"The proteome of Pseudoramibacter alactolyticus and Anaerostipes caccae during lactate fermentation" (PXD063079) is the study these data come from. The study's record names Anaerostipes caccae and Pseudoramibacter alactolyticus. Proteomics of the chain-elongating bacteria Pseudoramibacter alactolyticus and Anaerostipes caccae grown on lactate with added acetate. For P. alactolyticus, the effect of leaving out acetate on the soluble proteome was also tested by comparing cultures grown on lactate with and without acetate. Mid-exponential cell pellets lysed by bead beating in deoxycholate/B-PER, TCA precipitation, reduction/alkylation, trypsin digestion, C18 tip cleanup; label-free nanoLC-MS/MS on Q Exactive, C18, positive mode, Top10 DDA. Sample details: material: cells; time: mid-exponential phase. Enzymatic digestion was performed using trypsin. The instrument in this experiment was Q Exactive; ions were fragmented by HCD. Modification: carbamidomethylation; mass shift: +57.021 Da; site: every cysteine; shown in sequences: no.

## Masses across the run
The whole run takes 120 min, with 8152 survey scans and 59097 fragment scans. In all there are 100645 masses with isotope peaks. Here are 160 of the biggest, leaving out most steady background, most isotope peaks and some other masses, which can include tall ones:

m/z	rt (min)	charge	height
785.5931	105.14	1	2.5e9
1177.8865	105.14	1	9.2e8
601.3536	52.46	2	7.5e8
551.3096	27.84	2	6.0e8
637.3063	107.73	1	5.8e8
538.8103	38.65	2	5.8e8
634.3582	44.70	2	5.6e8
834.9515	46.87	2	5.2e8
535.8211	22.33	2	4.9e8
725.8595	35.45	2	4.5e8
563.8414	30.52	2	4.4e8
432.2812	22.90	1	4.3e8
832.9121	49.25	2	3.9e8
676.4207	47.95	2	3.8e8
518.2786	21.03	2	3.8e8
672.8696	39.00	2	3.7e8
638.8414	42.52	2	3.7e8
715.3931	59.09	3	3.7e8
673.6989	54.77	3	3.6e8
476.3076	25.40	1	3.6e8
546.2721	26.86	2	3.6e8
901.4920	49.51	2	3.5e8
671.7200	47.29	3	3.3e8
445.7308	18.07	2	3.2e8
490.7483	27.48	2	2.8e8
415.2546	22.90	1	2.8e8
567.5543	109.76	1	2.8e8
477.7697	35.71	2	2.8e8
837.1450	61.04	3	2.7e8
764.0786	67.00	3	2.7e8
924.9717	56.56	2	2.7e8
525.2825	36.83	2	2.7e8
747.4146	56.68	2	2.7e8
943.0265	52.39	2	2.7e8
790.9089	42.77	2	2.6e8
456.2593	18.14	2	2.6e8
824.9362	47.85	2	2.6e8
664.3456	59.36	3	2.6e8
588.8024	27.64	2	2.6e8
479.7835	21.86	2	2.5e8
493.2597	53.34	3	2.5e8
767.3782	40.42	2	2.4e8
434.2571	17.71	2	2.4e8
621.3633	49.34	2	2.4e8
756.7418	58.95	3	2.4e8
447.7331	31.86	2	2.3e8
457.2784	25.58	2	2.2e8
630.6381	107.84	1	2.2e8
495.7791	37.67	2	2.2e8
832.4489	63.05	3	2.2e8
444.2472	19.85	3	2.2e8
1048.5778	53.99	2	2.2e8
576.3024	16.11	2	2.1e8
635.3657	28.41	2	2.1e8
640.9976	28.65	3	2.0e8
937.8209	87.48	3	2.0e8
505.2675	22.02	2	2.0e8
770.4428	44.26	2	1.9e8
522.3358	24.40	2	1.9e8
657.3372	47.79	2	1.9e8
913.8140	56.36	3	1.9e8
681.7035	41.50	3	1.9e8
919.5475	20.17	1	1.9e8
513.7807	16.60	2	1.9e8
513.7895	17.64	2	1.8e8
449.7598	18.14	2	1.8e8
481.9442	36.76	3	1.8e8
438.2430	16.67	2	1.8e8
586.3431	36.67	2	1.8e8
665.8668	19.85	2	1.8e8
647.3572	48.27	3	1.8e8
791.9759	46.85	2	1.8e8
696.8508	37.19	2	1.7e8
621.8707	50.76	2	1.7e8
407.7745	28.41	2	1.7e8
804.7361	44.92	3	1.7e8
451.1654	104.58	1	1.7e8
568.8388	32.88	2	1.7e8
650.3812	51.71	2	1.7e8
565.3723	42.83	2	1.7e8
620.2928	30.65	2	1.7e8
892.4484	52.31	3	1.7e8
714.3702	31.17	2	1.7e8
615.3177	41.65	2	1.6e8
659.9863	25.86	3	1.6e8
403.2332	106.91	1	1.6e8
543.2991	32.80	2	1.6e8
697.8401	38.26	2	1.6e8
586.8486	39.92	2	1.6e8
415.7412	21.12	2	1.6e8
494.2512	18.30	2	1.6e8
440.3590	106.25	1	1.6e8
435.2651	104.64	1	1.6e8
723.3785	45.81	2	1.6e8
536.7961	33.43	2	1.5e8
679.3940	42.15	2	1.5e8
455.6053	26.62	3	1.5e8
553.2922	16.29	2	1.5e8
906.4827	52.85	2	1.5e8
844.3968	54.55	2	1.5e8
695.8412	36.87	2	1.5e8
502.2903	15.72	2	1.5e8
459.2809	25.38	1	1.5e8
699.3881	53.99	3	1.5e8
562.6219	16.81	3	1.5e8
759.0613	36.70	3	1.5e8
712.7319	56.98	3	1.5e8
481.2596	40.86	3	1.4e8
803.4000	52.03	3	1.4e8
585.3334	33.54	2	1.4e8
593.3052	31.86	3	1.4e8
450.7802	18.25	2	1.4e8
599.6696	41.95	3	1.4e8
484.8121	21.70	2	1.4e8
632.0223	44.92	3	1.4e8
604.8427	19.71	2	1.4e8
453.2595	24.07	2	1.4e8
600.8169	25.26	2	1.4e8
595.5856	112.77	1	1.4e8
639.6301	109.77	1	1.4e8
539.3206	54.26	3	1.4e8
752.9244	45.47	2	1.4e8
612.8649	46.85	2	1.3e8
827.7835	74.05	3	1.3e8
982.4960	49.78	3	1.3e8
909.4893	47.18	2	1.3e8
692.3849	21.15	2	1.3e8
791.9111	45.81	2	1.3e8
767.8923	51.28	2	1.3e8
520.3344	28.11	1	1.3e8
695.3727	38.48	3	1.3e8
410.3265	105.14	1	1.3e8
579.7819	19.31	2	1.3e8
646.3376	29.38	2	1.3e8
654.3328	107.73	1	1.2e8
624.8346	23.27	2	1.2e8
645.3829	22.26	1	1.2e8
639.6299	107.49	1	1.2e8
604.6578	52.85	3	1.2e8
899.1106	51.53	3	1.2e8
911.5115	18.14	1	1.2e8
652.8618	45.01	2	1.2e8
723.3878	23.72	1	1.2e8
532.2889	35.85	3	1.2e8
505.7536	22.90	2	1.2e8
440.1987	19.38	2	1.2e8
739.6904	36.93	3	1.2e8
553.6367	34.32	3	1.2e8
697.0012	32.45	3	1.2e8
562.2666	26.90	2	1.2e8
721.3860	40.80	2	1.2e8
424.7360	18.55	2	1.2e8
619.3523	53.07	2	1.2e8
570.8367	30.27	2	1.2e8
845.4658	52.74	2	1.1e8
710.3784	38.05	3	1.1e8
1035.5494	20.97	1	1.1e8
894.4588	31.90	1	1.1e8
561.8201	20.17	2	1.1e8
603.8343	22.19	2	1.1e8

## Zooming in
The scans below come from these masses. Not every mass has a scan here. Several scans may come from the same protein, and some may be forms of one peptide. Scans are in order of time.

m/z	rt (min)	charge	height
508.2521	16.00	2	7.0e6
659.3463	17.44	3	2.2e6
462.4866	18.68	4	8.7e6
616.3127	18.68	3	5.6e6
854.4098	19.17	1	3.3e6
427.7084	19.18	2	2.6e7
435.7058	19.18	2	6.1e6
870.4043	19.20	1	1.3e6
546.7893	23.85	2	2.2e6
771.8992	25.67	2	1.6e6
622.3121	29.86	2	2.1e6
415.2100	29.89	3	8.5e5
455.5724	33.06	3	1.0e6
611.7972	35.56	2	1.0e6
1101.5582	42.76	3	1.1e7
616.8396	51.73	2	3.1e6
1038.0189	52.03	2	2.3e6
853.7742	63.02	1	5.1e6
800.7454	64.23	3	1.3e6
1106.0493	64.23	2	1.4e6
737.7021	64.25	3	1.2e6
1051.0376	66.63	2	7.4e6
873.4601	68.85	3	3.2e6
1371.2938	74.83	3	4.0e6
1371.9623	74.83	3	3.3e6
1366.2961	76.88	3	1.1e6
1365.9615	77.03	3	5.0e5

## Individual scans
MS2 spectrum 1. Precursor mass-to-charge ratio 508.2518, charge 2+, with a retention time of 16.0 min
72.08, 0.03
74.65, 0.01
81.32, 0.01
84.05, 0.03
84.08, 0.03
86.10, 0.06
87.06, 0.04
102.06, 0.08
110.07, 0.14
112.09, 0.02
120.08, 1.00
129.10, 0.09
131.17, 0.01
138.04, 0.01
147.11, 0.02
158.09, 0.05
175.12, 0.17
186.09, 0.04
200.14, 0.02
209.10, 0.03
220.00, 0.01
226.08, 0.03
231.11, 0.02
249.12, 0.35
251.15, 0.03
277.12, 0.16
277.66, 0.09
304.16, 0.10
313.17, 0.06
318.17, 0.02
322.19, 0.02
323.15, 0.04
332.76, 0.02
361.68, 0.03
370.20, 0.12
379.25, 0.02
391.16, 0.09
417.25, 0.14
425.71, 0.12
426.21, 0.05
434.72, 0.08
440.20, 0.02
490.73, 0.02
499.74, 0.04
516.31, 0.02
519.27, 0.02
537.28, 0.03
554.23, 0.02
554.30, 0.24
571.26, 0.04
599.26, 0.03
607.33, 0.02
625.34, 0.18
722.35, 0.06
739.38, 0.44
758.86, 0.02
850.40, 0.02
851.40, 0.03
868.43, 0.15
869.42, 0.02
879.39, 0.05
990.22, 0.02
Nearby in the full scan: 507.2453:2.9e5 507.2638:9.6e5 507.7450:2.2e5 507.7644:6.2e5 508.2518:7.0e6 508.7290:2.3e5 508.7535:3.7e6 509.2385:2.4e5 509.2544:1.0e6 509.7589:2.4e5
Possible peptides:
* FENAHIER (0.99)
From: Elongation factor P (efp, B0MDT4, Anaerostipes caccae)
Marked peaks:
84.05 imm(E-H2O)
86.10 imm(L/I)
87.06 imm(N)
102.06 imm(E)
110.07 imm(H)
112.09 imm(R-NH3)
120.08 imm(F)
158.09 y1-NH3
175.12 y1
209.10 int. AH
249.12 a2
251.15 int. HI
277.12 b2
277.66 y4++
304.16 y2
313.17 y5++
322.19 int. AHI
323.15 int. NAH
361.68 y6-NH3++
370.20 y6++
391.16 b3
417.25 y3
425.71 y7-H2O++
426.21 y7-NH3++
434.72 y7++
499.74 p-NH3++
537.28 y4-NH3
554.30 y4
571.26 a5
599.26 b5
607.33 y5-H2O
625.34 y5
722.35 y6-NH3
739.38 y6
851.40 y7-NH3
868.43 y7

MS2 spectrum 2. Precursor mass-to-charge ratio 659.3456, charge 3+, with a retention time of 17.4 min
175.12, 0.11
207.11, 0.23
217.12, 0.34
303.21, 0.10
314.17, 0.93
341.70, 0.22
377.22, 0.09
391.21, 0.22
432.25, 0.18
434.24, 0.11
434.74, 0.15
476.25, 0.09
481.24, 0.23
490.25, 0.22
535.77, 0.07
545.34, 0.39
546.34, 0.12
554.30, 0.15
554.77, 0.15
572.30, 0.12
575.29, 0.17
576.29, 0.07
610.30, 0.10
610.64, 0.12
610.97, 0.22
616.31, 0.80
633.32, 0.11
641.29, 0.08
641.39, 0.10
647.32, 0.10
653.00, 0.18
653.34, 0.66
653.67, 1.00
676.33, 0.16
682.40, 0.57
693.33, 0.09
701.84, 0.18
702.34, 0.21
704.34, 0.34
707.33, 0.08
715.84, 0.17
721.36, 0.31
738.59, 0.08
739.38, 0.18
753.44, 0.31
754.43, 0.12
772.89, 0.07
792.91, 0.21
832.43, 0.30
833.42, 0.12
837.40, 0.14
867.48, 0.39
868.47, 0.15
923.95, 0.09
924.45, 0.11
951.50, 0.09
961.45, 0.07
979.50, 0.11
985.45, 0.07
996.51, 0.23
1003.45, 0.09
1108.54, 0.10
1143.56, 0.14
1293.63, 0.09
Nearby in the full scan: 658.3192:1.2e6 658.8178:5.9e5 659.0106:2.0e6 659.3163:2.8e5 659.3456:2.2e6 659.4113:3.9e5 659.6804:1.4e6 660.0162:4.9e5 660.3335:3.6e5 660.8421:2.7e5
Possible peptides:
* SFRPSEKFENAHIERK isolated at M+1 (0.99)
From: Elongation factor P (efp, B0MDT4, Anaerostipes caccae)
Marked peaks:
207.11 a2
303.21 y2
341.70 y5++
377.22 y6++
391.21 b3
432.25 y3
434.24 y7++
434.74 y7++ isotope
481.24 b8-H2O++
490.25 b8++
545.34 y4
554.77 b9++
572.30 y9++
575.29 b5
647.32 b11++
653.00 p-H2O+++
653.34 p-NH3+++
653.67 p-NH3+++ isotope
676.33 a6
682.40 y5
704.34 b6
707.33 b12-NH3++
715.84 b12++
753.44 y6
792.91 y13++
832.43 b7
867.48 y7
951.50 a8
979.50 b8
996.51 y8
1108.54 b9
1293.63 b11

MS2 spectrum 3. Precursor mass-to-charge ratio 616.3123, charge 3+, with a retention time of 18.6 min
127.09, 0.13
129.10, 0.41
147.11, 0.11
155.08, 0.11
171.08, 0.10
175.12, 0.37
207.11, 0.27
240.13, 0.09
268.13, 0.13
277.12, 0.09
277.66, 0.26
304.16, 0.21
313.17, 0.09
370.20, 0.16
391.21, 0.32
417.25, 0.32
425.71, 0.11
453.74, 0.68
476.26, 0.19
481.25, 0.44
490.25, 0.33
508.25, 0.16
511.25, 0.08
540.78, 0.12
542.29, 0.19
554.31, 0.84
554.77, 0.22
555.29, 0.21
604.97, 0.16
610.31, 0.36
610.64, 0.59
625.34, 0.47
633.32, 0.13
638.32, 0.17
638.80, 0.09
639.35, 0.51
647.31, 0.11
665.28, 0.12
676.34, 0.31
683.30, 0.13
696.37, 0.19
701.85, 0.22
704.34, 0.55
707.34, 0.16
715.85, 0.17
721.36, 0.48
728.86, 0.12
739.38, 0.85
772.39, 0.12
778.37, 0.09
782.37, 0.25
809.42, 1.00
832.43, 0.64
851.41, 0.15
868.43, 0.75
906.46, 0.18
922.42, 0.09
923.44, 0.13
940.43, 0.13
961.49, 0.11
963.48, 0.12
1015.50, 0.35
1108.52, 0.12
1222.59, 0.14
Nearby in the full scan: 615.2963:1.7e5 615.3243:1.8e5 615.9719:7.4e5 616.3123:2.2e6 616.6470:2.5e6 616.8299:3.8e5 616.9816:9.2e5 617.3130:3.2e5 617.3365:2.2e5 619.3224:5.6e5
Relative to scan 1, this peptide measures about 831.43 Da heavier. The peaks in common include scan 1's y3, y4, y4++, y5, y5++, y6, y6++ and y7. Shifted by that mass: that scan's b3 to 1222.59 (b10 here).
Possible peptides:
* SFRPSEKFENAHIER (0.99)
From: Elongation factor P (efp, B0MDT4, Anaerostipes caccae)
Marked peaks:
175.12 y1
207.11 a2
277.12 int. FE
277.66 y4++
304.16 y2
313.17 y5++
370.20 y6++
391.21 b3
417.25 y3
425.71 y7-H2O++
481.25 b8-H2O++
490.25 b8++
508.25 y8++
554.31 y4
554.77 b9++
610.31 p-H2O+++
610.64 p-NH3+++
625.34 y5
638.80 b11-NH3++
647.31 b11++
676.34 a6
704.34 b6
707.34 b12-NH3++
715.85 b12++
728.86 y12++
739.38 y6
772.39 b13++
832.43 b7
868.43 y7
961.49 b8-H2O
1015.50 y8
1222.59 b10

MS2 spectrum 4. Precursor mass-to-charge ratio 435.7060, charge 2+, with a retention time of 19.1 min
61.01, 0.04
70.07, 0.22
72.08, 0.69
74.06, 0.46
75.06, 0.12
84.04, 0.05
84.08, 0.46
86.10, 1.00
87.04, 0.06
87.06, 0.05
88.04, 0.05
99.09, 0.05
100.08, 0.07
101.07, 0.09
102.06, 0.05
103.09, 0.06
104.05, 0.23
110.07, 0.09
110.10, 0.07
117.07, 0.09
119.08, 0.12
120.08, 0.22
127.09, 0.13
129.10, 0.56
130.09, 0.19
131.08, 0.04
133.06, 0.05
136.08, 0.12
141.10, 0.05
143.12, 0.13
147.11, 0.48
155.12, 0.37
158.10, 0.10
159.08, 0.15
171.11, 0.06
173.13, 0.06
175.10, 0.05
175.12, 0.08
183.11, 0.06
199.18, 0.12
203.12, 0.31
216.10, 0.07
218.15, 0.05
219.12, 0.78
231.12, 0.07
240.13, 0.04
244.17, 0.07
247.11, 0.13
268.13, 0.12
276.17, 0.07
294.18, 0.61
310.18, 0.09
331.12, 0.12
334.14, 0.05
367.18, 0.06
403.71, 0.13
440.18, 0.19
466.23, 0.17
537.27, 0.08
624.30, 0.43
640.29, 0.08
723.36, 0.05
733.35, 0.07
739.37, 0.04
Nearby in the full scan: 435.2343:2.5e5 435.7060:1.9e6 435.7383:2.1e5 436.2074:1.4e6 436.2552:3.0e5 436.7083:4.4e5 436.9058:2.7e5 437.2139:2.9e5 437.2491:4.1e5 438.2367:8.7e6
Possible peptides:
* M(ox)VSAGDFK (0.99)
From: Elongation factor P (efp, B0MDT4, Anaerostipes caccae)
Marked peaks:
72.08 imm(V)
84.08 imm(K-NH3)
88.04 imm(D)
104.05 imm(M)
120.08 imm(F)
129.10 y1-H2O
130.09 y1-NH3
147.11 y1
183.11 b2-CH4SO
216.10 int. SAG
219.12 a2
247.11 b2
276.17 y2-H2O
294.18 y2
331.12 int. SAGD
334.14 b3
403.71 p-CH4SO++
466.23 y4
537.27 y5
624.30 y6
723.36 y7

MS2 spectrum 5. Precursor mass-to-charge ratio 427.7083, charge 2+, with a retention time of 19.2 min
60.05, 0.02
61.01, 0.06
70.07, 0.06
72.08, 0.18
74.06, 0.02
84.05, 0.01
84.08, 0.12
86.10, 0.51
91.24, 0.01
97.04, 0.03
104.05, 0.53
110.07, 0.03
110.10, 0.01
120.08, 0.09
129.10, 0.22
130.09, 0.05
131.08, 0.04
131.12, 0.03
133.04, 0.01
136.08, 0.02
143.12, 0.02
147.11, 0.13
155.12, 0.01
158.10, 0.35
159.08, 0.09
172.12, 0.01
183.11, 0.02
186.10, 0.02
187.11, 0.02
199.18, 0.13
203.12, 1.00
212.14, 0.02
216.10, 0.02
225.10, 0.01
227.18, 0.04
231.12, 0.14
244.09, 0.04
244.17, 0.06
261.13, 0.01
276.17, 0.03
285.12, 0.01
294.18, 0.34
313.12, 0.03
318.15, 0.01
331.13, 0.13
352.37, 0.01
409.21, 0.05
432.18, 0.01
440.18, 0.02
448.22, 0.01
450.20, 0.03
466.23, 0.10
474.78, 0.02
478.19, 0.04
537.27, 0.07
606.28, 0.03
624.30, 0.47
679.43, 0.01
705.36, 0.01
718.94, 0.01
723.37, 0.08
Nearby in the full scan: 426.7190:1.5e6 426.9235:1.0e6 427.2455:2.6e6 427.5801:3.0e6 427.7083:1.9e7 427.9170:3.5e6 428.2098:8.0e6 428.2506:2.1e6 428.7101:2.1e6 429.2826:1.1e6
Compared with scan 4, this peptide measures about 16.00 Da lighter. Shared peaks include that scan's y1, y2, y4, y5, y6 and y7. Shifted by that mass: scan 4's b2 to 231.12, b3 to 318.15.
Possible peptides:
* MVSAGDFK (0.99)
From: Elongation factor P (efp, B0MDT4, Anaerostipes caccae)
Marked peaks:
60.05 imm(S)
72.08 imm(V)
84.08 imm(K-NH3)
104.05 imm(M)
120.08 imm(F)
129.10 y1-H2O
130.09 y1-NH3
131.08 int. SA-CO
147.11 y1
159.08 int. SA
187.11 int. VS
203.12 a2
216.10 int. SAG
231.12 b2
244.09 int. AGD
276.17 y2-H2O
294.18 y2
318.15 b3
331.13 int. SAGD
409.21 y3
448.22 y4-H2O
466.23 y4
537.27 y5
606.28 y6-H2O
624.30 y6
705.36 y7-H2O
723.37 y7

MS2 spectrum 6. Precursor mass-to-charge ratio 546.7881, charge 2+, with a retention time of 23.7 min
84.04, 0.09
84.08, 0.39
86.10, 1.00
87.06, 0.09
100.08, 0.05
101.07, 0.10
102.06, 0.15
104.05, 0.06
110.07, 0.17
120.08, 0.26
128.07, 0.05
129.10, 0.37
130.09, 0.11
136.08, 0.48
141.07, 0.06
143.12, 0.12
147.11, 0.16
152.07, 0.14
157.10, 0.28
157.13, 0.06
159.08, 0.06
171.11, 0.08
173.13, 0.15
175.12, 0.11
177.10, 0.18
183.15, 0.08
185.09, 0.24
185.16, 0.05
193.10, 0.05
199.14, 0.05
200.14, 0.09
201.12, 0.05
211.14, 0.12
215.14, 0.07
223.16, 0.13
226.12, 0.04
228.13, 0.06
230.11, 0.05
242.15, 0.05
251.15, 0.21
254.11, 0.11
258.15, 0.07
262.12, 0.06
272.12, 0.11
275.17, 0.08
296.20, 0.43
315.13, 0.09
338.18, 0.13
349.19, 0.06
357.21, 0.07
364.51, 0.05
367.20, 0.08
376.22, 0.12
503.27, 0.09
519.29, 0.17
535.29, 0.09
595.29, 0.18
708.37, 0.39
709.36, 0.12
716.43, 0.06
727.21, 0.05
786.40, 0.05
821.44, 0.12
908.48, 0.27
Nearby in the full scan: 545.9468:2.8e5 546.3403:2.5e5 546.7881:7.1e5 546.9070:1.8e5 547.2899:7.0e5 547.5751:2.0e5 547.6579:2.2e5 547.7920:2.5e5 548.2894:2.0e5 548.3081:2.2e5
Possible peptides:
* SPSIIQEYR (0.99)
From: TIGR00255 family protein (ANACAC_01880, B0ME85, Anaerostipes caccae)
Marked peaks:
84.04 imm(E-H2O)
86.10 imm(L/I)
101.07 imm(Q)
102.06 imm(E)
136.08 imm(Y)
157.10 a2
175.12 y1
185.09 b2
254.11 b3-H2O
272.12 b3
338.18 y2
367.20 b4-H2O
503.27 y8++
595.29 y4
708.37 y5
821.44 y6
908.48 y7

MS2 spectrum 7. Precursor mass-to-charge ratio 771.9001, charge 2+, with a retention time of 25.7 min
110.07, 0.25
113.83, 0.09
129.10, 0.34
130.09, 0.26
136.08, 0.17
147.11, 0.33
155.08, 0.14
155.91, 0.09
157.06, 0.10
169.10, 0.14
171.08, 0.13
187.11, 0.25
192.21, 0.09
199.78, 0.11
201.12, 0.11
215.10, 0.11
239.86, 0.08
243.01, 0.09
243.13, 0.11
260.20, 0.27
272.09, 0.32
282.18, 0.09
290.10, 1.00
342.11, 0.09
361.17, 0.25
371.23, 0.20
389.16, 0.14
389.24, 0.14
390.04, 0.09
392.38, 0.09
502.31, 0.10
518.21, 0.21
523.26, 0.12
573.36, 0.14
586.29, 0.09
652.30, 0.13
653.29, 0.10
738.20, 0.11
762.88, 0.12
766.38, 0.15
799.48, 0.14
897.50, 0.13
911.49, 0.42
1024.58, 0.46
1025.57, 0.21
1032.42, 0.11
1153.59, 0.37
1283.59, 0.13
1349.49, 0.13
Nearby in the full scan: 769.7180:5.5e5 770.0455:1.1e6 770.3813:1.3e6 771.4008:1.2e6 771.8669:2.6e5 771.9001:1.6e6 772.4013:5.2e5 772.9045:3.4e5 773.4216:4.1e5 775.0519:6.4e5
Possible peptides:
* SSDVELSNHAIELK isolated at M+1 (0.99)
From: TIGR00255 family protein (ANACAC_01880, B0ME85, Anaerostipes caccae)
Marked peaks:
110.07 imm(H)
129.10 y1-H2O
130.09 y1-NH3
147.11 y1
157.06 b2-H2O
187.11 int. DV-CO
201.12 int. LS
215.10 int. DV
243.13 int. EL
260.20 y2
272.09 b3-H2O
290.10 b3
361.17 a4
371.23 y3-H2O
389.16 b4
389.24 y3
502.31 y4
518.21 b5
573.36 y5
762.88 p-NH3++
911.49 y8
1024.58 y9

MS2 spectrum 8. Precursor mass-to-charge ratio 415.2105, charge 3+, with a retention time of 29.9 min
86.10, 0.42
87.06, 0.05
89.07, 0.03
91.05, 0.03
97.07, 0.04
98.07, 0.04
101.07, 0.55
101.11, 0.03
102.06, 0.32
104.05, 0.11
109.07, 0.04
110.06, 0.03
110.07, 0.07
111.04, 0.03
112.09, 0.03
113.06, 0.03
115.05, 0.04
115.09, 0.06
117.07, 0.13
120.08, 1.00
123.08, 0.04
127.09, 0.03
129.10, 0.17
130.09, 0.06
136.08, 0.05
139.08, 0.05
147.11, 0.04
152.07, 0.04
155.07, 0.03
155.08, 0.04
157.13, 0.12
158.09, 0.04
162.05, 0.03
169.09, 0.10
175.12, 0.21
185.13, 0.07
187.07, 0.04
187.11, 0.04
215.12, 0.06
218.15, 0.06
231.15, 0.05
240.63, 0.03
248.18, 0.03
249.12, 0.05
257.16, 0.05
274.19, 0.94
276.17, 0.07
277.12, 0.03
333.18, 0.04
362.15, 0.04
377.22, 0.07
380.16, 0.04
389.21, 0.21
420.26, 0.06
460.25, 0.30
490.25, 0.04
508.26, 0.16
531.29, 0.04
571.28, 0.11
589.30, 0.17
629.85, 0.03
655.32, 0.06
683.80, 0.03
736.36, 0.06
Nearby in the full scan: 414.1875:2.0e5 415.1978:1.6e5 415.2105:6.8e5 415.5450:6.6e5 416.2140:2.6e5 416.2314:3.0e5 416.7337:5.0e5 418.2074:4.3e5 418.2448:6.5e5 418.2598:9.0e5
Possible peptides:
* KFTMFEADVR (0.99)
From: TIGR00255 family protein (ANACAC_01880, B0ME85, Anaerostipes caccae)
Marked peaks:
101.11 a1
102.06 imm(E)
104.05 imm(M)
112.09 imm(R-NH3)
120.08 imm(F)
158.09 y1-NH3
175.12 y1
187.07 int. AD
248.18 a2
249.12 int. FT
257.16 y2-NH3
274.19 y2
276.17 b2
277.12 int. FE
362.15 int. FTM-H2O
377.22 b3
380.16 int. FTM
389.21 y3
460.25 y4
490.25 b4-H2O
508.26 b4
571.28 y5-H2O
589.30 y5
736.36 y6

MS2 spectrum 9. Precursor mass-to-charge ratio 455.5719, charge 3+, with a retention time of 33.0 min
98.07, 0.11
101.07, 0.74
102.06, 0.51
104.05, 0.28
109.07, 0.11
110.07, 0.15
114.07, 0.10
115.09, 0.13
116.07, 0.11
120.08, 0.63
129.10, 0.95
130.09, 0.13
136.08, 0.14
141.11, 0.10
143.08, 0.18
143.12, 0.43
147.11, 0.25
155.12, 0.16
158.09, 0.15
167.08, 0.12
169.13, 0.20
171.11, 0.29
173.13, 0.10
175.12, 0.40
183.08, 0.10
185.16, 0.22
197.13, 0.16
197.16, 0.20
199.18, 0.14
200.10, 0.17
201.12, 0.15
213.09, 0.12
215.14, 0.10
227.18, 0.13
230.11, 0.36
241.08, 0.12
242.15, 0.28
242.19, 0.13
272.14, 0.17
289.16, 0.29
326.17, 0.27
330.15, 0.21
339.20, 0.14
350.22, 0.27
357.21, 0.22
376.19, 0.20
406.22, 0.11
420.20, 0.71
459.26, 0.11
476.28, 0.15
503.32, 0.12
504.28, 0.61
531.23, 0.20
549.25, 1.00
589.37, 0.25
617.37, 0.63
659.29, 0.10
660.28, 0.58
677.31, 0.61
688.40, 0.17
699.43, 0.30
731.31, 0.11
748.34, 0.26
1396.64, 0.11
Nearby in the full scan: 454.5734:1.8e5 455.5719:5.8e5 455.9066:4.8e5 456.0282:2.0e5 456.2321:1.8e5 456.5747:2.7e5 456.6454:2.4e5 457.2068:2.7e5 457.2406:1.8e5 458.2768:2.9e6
Possible peptides:
* KLDFLAQEMNR (0.99)
From: TIGR00255 family protein (ANACAC_01880, B0ME85, Anaerostipes caccae)
Marked peaks:
101.07 imm(Q)
102.06 imm(E)
104.05 imm(M)
120.08 imm(F)
158.09 y1-NH3
175.12 y1
200.10 int. AQ
242.19 b2
272.14 y2-NH3
289.16 y2
330.15 y5-H2O++
339.20 b3-H2O
357.21 b3
376.19 int. LDF
420.20 y3
476.28 a4
504.28 b4
531.23 y4-H2O
549.25 y4
589.37 a5
617.37 b5
659.29 y5-H2O
660.28 y5-NH3
677.31 y5
688.40 b6
731.31 y6-NH3
748.34 y6

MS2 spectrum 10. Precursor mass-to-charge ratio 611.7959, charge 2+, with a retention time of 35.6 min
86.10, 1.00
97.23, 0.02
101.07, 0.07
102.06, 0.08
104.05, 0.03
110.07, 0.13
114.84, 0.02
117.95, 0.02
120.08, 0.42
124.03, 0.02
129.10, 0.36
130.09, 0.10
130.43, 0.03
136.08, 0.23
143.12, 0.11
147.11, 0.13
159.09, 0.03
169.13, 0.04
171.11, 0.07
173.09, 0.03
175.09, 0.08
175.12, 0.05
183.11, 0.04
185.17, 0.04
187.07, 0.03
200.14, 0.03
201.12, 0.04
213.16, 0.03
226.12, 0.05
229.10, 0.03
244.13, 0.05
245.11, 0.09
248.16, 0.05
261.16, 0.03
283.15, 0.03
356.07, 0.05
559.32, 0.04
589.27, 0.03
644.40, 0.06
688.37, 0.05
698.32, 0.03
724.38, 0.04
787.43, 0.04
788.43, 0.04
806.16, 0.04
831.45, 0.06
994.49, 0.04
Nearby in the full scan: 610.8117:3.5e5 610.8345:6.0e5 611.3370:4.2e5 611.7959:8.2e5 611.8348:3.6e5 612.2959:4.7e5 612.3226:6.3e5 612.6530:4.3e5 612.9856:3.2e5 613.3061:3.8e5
Possible peptides: unidentified

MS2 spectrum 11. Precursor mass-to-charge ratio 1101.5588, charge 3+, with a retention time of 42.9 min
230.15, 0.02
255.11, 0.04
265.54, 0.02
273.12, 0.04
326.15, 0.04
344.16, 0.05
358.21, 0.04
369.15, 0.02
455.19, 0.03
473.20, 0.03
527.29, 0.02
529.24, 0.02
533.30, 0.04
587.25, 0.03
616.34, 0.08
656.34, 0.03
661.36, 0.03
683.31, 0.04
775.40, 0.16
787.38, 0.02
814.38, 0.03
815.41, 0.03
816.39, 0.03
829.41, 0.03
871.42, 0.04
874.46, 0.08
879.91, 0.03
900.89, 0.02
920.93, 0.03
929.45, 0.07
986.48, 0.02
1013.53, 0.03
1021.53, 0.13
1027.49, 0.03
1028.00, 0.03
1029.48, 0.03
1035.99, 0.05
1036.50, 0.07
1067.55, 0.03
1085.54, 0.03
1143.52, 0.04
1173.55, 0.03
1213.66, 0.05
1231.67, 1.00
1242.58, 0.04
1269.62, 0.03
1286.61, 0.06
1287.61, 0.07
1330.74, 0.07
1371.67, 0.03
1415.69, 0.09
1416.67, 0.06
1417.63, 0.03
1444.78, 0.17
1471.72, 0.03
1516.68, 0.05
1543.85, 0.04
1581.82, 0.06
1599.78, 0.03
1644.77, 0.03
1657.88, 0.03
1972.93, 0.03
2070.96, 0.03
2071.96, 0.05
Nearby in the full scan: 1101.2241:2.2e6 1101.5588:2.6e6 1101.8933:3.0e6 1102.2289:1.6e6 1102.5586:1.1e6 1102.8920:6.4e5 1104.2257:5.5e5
Possible peptides:
* GNTAQGATKPCTVETGANVNVPLFVNQGDTLK isolated at M+1 (0.99)
From: Elongation factor P (efp, B0MDT4, Anaerostipes caccae)
Marked peaks:
230.15 int. TK
255.11 b3-H2O
273.12 b3
326.15 b4-H2O
344.16 b4
358.21 int. PLF
455.19 b5-NH3
529.24 b6
533.30 y5
587.25 int. PCTVE
616.34 y11++
661.36 y6
683.31 b8-H2O
775.40 y7
787.38 b16++
814.38 b17-NH3++
829.41 b9
874.46 y8
879.91 b18++
920.93 b19-NH3++
929.45 b19++
986.48 b20++
1021.53 y9
1027.49 b21-NH3++
1035.99 b21++
1036.50 b21++ isotope
1213.66 y11-H2O
1231.67 y11
1286.61 b13
1287.61 b13 isotope
1330.74 y12
1415.69 b14
1444.78 y13
1516.68 b15
1543.85 y14
1644.77 b17
1657.88 y15
2070.96 b21
2071.96 b21 isotope

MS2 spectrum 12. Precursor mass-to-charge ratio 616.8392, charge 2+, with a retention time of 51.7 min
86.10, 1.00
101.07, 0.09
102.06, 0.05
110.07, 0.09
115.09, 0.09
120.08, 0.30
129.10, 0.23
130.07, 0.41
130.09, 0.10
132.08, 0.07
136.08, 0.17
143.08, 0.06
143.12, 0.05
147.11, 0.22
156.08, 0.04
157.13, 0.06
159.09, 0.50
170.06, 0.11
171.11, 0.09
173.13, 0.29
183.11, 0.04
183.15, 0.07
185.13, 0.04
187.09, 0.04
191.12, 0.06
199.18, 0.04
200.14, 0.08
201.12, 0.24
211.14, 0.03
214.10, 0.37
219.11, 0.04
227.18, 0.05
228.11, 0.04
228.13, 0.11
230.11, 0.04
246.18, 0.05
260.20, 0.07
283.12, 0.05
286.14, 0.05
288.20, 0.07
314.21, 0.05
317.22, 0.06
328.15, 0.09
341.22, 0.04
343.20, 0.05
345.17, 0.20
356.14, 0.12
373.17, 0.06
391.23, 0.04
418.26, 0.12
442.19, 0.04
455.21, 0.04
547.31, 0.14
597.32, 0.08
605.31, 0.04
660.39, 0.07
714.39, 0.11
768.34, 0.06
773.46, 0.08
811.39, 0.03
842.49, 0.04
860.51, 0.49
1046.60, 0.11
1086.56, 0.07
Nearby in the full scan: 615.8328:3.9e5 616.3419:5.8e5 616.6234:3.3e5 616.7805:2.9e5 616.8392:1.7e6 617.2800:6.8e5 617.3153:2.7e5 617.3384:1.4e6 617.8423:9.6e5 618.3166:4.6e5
Possible peptides:
* WWSLIETAVK (0.99)
From: TIGR00255 family protein (ANACAC_01880, B0ME85, Anaerostipes caccae)
Marked peaks:
86.10 imm(L/I)
102.06 imm(E)
129.10 y1-H2O
130.09 y1-NH3
143.12 int. AV-CO
147.11 y1
159.09 imm(W)
171.11 int. AV
173.13 int. SL-CO
183.11 int. SL-H2O
199.18 int. LI-CO
201.12 int. SL
227.18 int. LI
246.18 y2
314.21 int. SLI
317.22 y3
345.17 a2
373.17 b2
418.26 y4
442.19 b3-H2O
547.31 y5
842.49 y8-H2O
860.51 y8
1046.60 y9
1086.56 b9

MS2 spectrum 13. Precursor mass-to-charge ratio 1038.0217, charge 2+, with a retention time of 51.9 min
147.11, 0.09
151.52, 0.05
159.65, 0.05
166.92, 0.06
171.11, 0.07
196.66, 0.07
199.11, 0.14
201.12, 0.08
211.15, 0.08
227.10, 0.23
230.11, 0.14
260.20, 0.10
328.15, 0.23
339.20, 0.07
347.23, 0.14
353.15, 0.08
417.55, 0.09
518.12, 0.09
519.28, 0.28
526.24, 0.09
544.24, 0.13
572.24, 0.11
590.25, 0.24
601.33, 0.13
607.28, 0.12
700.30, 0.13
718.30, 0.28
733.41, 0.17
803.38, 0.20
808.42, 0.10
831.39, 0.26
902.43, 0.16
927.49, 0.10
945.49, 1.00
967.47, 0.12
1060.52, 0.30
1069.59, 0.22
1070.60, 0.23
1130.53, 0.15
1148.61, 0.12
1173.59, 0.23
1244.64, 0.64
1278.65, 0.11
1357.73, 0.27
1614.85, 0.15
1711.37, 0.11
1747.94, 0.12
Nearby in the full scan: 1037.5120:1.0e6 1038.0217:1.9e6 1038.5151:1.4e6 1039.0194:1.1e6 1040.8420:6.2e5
Possible peptides:
* PETFDQIALDPDTIGDSLK (0.90)
From: Elongation factor P (efp, B0MDT4, Anaerostipes caccae)
Marked peaks:
147.11 y1
171.11 int. IG
199.11 a2
201.12 int. SL
227.10 b2
260.20 y2
328.15 b3
347.23 y3
519.28 y5
572.24 b5-H2O
590.25 b5
700.30 b6-H2O
718.30 b6
733.41 y7
831.39 b7
902.43 b8
927.49 y9-H2O
945.49 y9
1060.52 y10
1130.53 b10
1173.59 y11
1244.64 y12
1357.73 y13

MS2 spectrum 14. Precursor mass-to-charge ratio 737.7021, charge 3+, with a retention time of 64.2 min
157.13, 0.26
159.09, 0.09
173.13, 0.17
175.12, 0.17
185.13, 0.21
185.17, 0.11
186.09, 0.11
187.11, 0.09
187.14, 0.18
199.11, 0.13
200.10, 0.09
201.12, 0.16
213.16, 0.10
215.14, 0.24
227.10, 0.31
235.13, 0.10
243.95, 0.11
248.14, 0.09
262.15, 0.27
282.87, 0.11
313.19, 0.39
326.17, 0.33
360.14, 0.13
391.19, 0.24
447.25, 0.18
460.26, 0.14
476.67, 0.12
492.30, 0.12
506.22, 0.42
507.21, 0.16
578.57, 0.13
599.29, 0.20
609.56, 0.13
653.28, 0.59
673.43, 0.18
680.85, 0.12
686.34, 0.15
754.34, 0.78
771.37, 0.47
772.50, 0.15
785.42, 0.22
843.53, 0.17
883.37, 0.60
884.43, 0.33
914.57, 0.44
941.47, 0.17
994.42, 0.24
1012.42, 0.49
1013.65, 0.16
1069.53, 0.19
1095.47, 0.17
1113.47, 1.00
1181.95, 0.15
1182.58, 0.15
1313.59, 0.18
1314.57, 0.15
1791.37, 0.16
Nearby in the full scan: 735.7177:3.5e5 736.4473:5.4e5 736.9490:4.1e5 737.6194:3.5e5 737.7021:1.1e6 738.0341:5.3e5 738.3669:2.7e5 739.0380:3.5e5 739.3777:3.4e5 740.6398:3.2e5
Possible peptides:
* LAQFPEVLSLTEETFDESR (0.99)
From: TIGR00255 family protein (ANACAC_01880, B0ME85, Anaerostipes caccae)
Marked peaks:
157.13 a2
173.13 int. LS-CO
175.12 y1
185.13 b2
185.17 int. VL-CO
187.14 int. LT-CO
199.11 int. PE-CO
200.10 int. AQ
201.12 int. LS
213.16 int. VL
215.14 int. LT
227.10 int. PE
262.15 y2
313.19 b3
326.17 int. PEV
360.14 int. TEE
391.19 y3
460.26 b4
506.22 y4
653.28 y5
686.34 b6
754.34 y6
785.42 b7
883.37 y7
994.42 y8-H2O
1012.42 y8
1095.47 y9-H2O
1113.47 y9
1313.59 y11

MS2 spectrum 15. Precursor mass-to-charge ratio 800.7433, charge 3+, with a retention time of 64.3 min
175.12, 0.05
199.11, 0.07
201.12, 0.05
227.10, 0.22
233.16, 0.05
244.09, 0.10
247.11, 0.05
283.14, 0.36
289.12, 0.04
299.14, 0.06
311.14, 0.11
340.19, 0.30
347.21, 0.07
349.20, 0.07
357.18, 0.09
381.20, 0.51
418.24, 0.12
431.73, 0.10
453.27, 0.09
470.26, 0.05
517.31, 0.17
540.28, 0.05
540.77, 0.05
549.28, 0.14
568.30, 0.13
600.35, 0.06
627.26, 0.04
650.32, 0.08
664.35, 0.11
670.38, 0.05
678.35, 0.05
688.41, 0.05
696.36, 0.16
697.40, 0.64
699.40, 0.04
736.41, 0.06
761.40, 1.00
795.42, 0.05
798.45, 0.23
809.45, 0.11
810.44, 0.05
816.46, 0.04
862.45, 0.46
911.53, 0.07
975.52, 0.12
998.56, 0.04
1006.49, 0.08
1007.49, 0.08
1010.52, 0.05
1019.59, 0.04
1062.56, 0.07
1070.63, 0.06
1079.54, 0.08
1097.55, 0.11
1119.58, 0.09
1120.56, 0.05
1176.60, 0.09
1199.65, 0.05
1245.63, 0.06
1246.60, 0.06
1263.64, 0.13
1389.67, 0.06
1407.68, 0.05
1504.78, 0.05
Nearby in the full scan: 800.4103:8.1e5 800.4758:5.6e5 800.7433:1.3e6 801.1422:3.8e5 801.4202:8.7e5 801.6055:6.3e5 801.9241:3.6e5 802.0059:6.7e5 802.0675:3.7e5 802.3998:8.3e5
Possible peptides: no peptide assigned

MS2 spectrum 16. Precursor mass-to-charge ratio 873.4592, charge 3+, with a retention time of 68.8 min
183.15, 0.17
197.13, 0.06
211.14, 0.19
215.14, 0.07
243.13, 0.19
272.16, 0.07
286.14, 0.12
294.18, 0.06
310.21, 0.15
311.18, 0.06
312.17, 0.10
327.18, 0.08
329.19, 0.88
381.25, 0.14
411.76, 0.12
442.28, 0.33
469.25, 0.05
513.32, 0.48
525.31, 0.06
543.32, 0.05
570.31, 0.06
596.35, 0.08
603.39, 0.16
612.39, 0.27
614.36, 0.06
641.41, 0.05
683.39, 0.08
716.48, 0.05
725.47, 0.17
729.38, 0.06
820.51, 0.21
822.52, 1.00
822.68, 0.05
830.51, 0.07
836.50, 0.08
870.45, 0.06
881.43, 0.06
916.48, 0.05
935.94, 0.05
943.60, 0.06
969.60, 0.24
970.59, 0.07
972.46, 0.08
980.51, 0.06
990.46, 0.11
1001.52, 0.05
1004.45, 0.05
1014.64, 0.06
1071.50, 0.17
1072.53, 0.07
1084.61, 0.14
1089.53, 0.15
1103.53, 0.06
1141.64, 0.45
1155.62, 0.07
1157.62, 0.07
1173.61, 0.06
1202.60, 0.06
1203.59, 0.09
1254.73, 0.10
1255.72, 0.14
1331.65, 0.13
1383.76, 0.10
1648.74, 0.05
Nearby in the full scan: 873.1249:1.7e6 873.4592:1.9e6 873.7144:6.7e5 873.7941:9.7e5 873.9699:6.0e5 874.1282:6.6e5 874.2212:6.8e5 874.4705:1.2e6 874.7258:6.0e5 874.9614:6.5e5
Possible peptides: unassigned

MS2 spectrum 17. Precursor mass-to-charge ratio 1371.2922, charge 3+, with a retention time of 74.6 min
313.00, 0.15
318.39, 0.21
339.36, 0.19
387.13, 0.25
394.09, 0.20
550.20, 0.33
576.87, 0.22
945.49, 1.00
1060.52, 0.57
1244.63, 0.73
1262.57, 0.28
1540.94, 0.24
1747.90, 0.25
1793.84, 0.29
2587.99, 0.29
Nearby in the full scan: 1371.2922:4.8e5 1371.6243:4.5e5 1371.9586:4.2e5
Possible peptides:
* EM(ox)QYLYTDGELFHFMDPETFDQIALDPDTIGDSLK isolated at M+1 (0.60)
From: Elongation factor P (efp, B0MDT4, Anaerostipes caccae), if the peptide is right
Marked peaks:
387.13 b3-H2O
550.20 b4-H2O
945.49 y9
1060.52 y10
1244.63 y12
1747.90 y16

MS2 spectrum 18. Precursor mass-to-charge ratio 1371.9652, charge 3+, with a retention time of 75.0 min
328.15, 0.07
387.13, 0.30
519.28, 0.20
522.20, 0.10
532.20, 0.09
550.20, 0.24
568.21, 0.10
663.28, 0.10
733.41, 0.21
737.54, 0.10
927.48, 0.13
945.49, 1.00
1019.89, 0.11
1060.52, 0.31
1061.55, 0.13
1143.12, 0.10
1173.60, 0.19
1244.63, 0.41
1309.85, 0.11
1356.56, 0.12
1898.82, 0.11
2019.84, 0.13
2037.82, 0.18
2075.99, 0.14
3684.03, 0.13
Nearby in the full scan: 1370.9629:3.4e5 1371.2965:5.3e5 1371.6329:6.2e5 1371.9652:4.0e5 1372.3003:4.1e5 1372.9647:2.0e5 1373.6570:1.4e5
Possible peptides:
* EM(ox)QYLYTDGELFHFMDPETFDQIALDPDTIGDSLK isolated at M+3 (0.55)
From: Elongation factor P (efp, B0MDT4, Anaerostipes caccae), if the peptide is right
Marked peaks:
328.15 int. PET
387.13 b3-H2O
519.28 y5
550.20 b4-H2O
568.21 b4
663.28 b5-H2O
733.41 y7
927.48 y9-H2O
945.49 y9
1060.52 y10
1173.60 y11
1244.63 y12

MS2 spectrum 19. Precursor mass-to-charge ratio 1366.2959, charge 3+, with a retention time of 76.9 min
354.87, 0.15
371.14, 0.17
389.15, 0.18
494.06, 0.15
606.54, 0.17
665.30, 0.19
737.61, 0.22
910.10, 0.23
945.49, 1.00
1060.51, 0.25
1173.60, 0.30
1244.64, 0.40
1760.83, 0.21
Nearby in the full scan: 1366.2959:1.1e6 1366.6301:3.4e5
Possible peptides:
* EMQYLYTDGELFHFMDPETFDQIALDPDTIGDSLK isolated at M+2 (0.60)
From: Elongation factor P (efp, B0MDT4, Anaerostipes caccae), if the peptide is right
Marked peaks:
371.14 b3-H2O
389.15 b3
665.30 b5
945.49 y9
1060.51 y10
1173.60 y11
1244.64 y12

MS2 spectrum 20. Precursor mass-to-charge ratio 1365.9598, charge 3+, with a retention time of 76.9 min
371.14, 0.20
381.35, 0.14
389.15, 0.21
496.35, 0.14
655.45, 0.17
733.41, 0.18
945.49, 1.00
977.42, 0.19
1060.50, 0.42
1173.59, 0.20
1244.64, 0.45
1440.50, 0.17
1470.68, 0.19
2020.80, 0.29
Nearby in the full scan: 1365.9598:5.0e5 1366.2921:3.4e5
Possible peptides:
* EMQYLYTDGELFHFMDPETFDQIALDPDTIGDSLK isolated at M+1 (0.55)
From: Elongation factor P (efp, B0MDT4, Anaerostipes caccae), if the peptide is right
Marked peaks:
371.14 b3-H2O
389.15 b3
733.41 y7
945.49 y9
1060.50 y10
1173.59 y11
1244.64 y12

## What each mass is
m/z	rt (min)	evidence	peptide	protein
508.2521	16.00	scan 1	FENAHIER	efp
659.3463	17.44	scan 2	SFRPSEKFENAHIERK isolated at M+1	efp
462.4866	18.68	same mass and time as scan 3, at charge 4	SFRPSEKFENAHIER	efp
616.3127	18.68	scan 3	SFRPSEKFENAHIER	efp
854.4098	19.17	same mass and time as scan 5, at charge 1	MVSAGDFK	efp
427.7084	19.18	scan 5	MVSAGDFK	efp
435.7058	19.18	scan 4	M(ox)VSAGDFK	efp
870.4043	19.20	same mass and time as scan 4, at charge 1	M(ox)VSAGDFK	efp
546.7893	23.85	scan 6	SPSIIQEYR	TIGR00255 family protein (B0ME85)
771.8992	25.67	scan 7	SSDVELSNHAIELK isolated at M+1	TIGR00255 family protein (B0ME85)
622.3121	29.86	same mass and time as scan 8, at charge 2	KFTMFEADVR	TIGR00255 family protein (B0ME85)
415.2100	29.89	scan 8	KFTMFEADVR	TIGR00255 family protein (B0ME85)
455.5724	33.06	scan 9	KLDFLAQEMNR	TIGR00255 family protein (B0ME85)
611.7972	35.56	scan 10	not assigned	-
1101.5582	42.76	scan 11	GNTAQGATKPCTVETGANVNVPLFVNQGDTLK isolated at M+1	efp
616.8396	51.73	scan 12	WWSLIETAVK	TIGR00255 family protein (B0ME85)
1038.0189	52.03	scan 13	PETFDQIALDPDTIGDSLK	efp
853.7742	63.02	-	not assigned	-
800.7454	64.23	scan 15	not assigned	-
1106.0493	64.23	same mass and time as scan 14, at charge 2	LAQFPEVLSLTEETFDESR	TIGR00255 family protein (B0ME85)
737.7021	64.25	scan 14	LAQFPEVLSLTEETFDESR	TIGR00255 family protein (B0ME85)
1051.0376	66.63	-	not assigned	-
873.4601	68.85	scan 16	not assigned	-
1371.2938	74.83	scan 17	EM(ox)QYLYTDGELFHFMDPETFDQIALDPDTIGDSLK isolated at M+1 (uncertain)	efp, if the peptide is right
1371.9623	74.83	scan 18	EM(ox)QYLYTDGELFHFMDPETFDQIALDPDTIGDSLK isolated at M+3 (uncertain)	efp, if the peptide is right
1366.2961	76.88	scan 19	EMQYLYTDGELFHFMDPETFDQIALDPDTIGDSLK isolated at M+2 (uncertain)	efp, if the peptide is right
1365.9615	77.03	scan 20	EMQYLYTDGELFHFMDPETFDQIALDPDTIGDSLK isolated at M+1 (uncertain)	efp, if the peptide is right

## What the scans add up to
- Scans 1, 2, 3, 4, 5, 11 and 13: 6 peptides of Elongation factor P (efp, B0MDT4, Anaerostipes caccae). These scans cover residues 1-8, 53-68, 85-103 and 142-173 of its 185 residues. Scans 17, 18, 19 and 20 may belong here too.
- Scans 6, 7, 8, 9, 12 and 14: 6 peptides of TIGR00255 family protein (ANACAC_01880, B0ME85, Anaerostipes caccae). These scans cover residues 42-51, 111-139, 178-186, 247-257 and 266-279 of its 293 residues.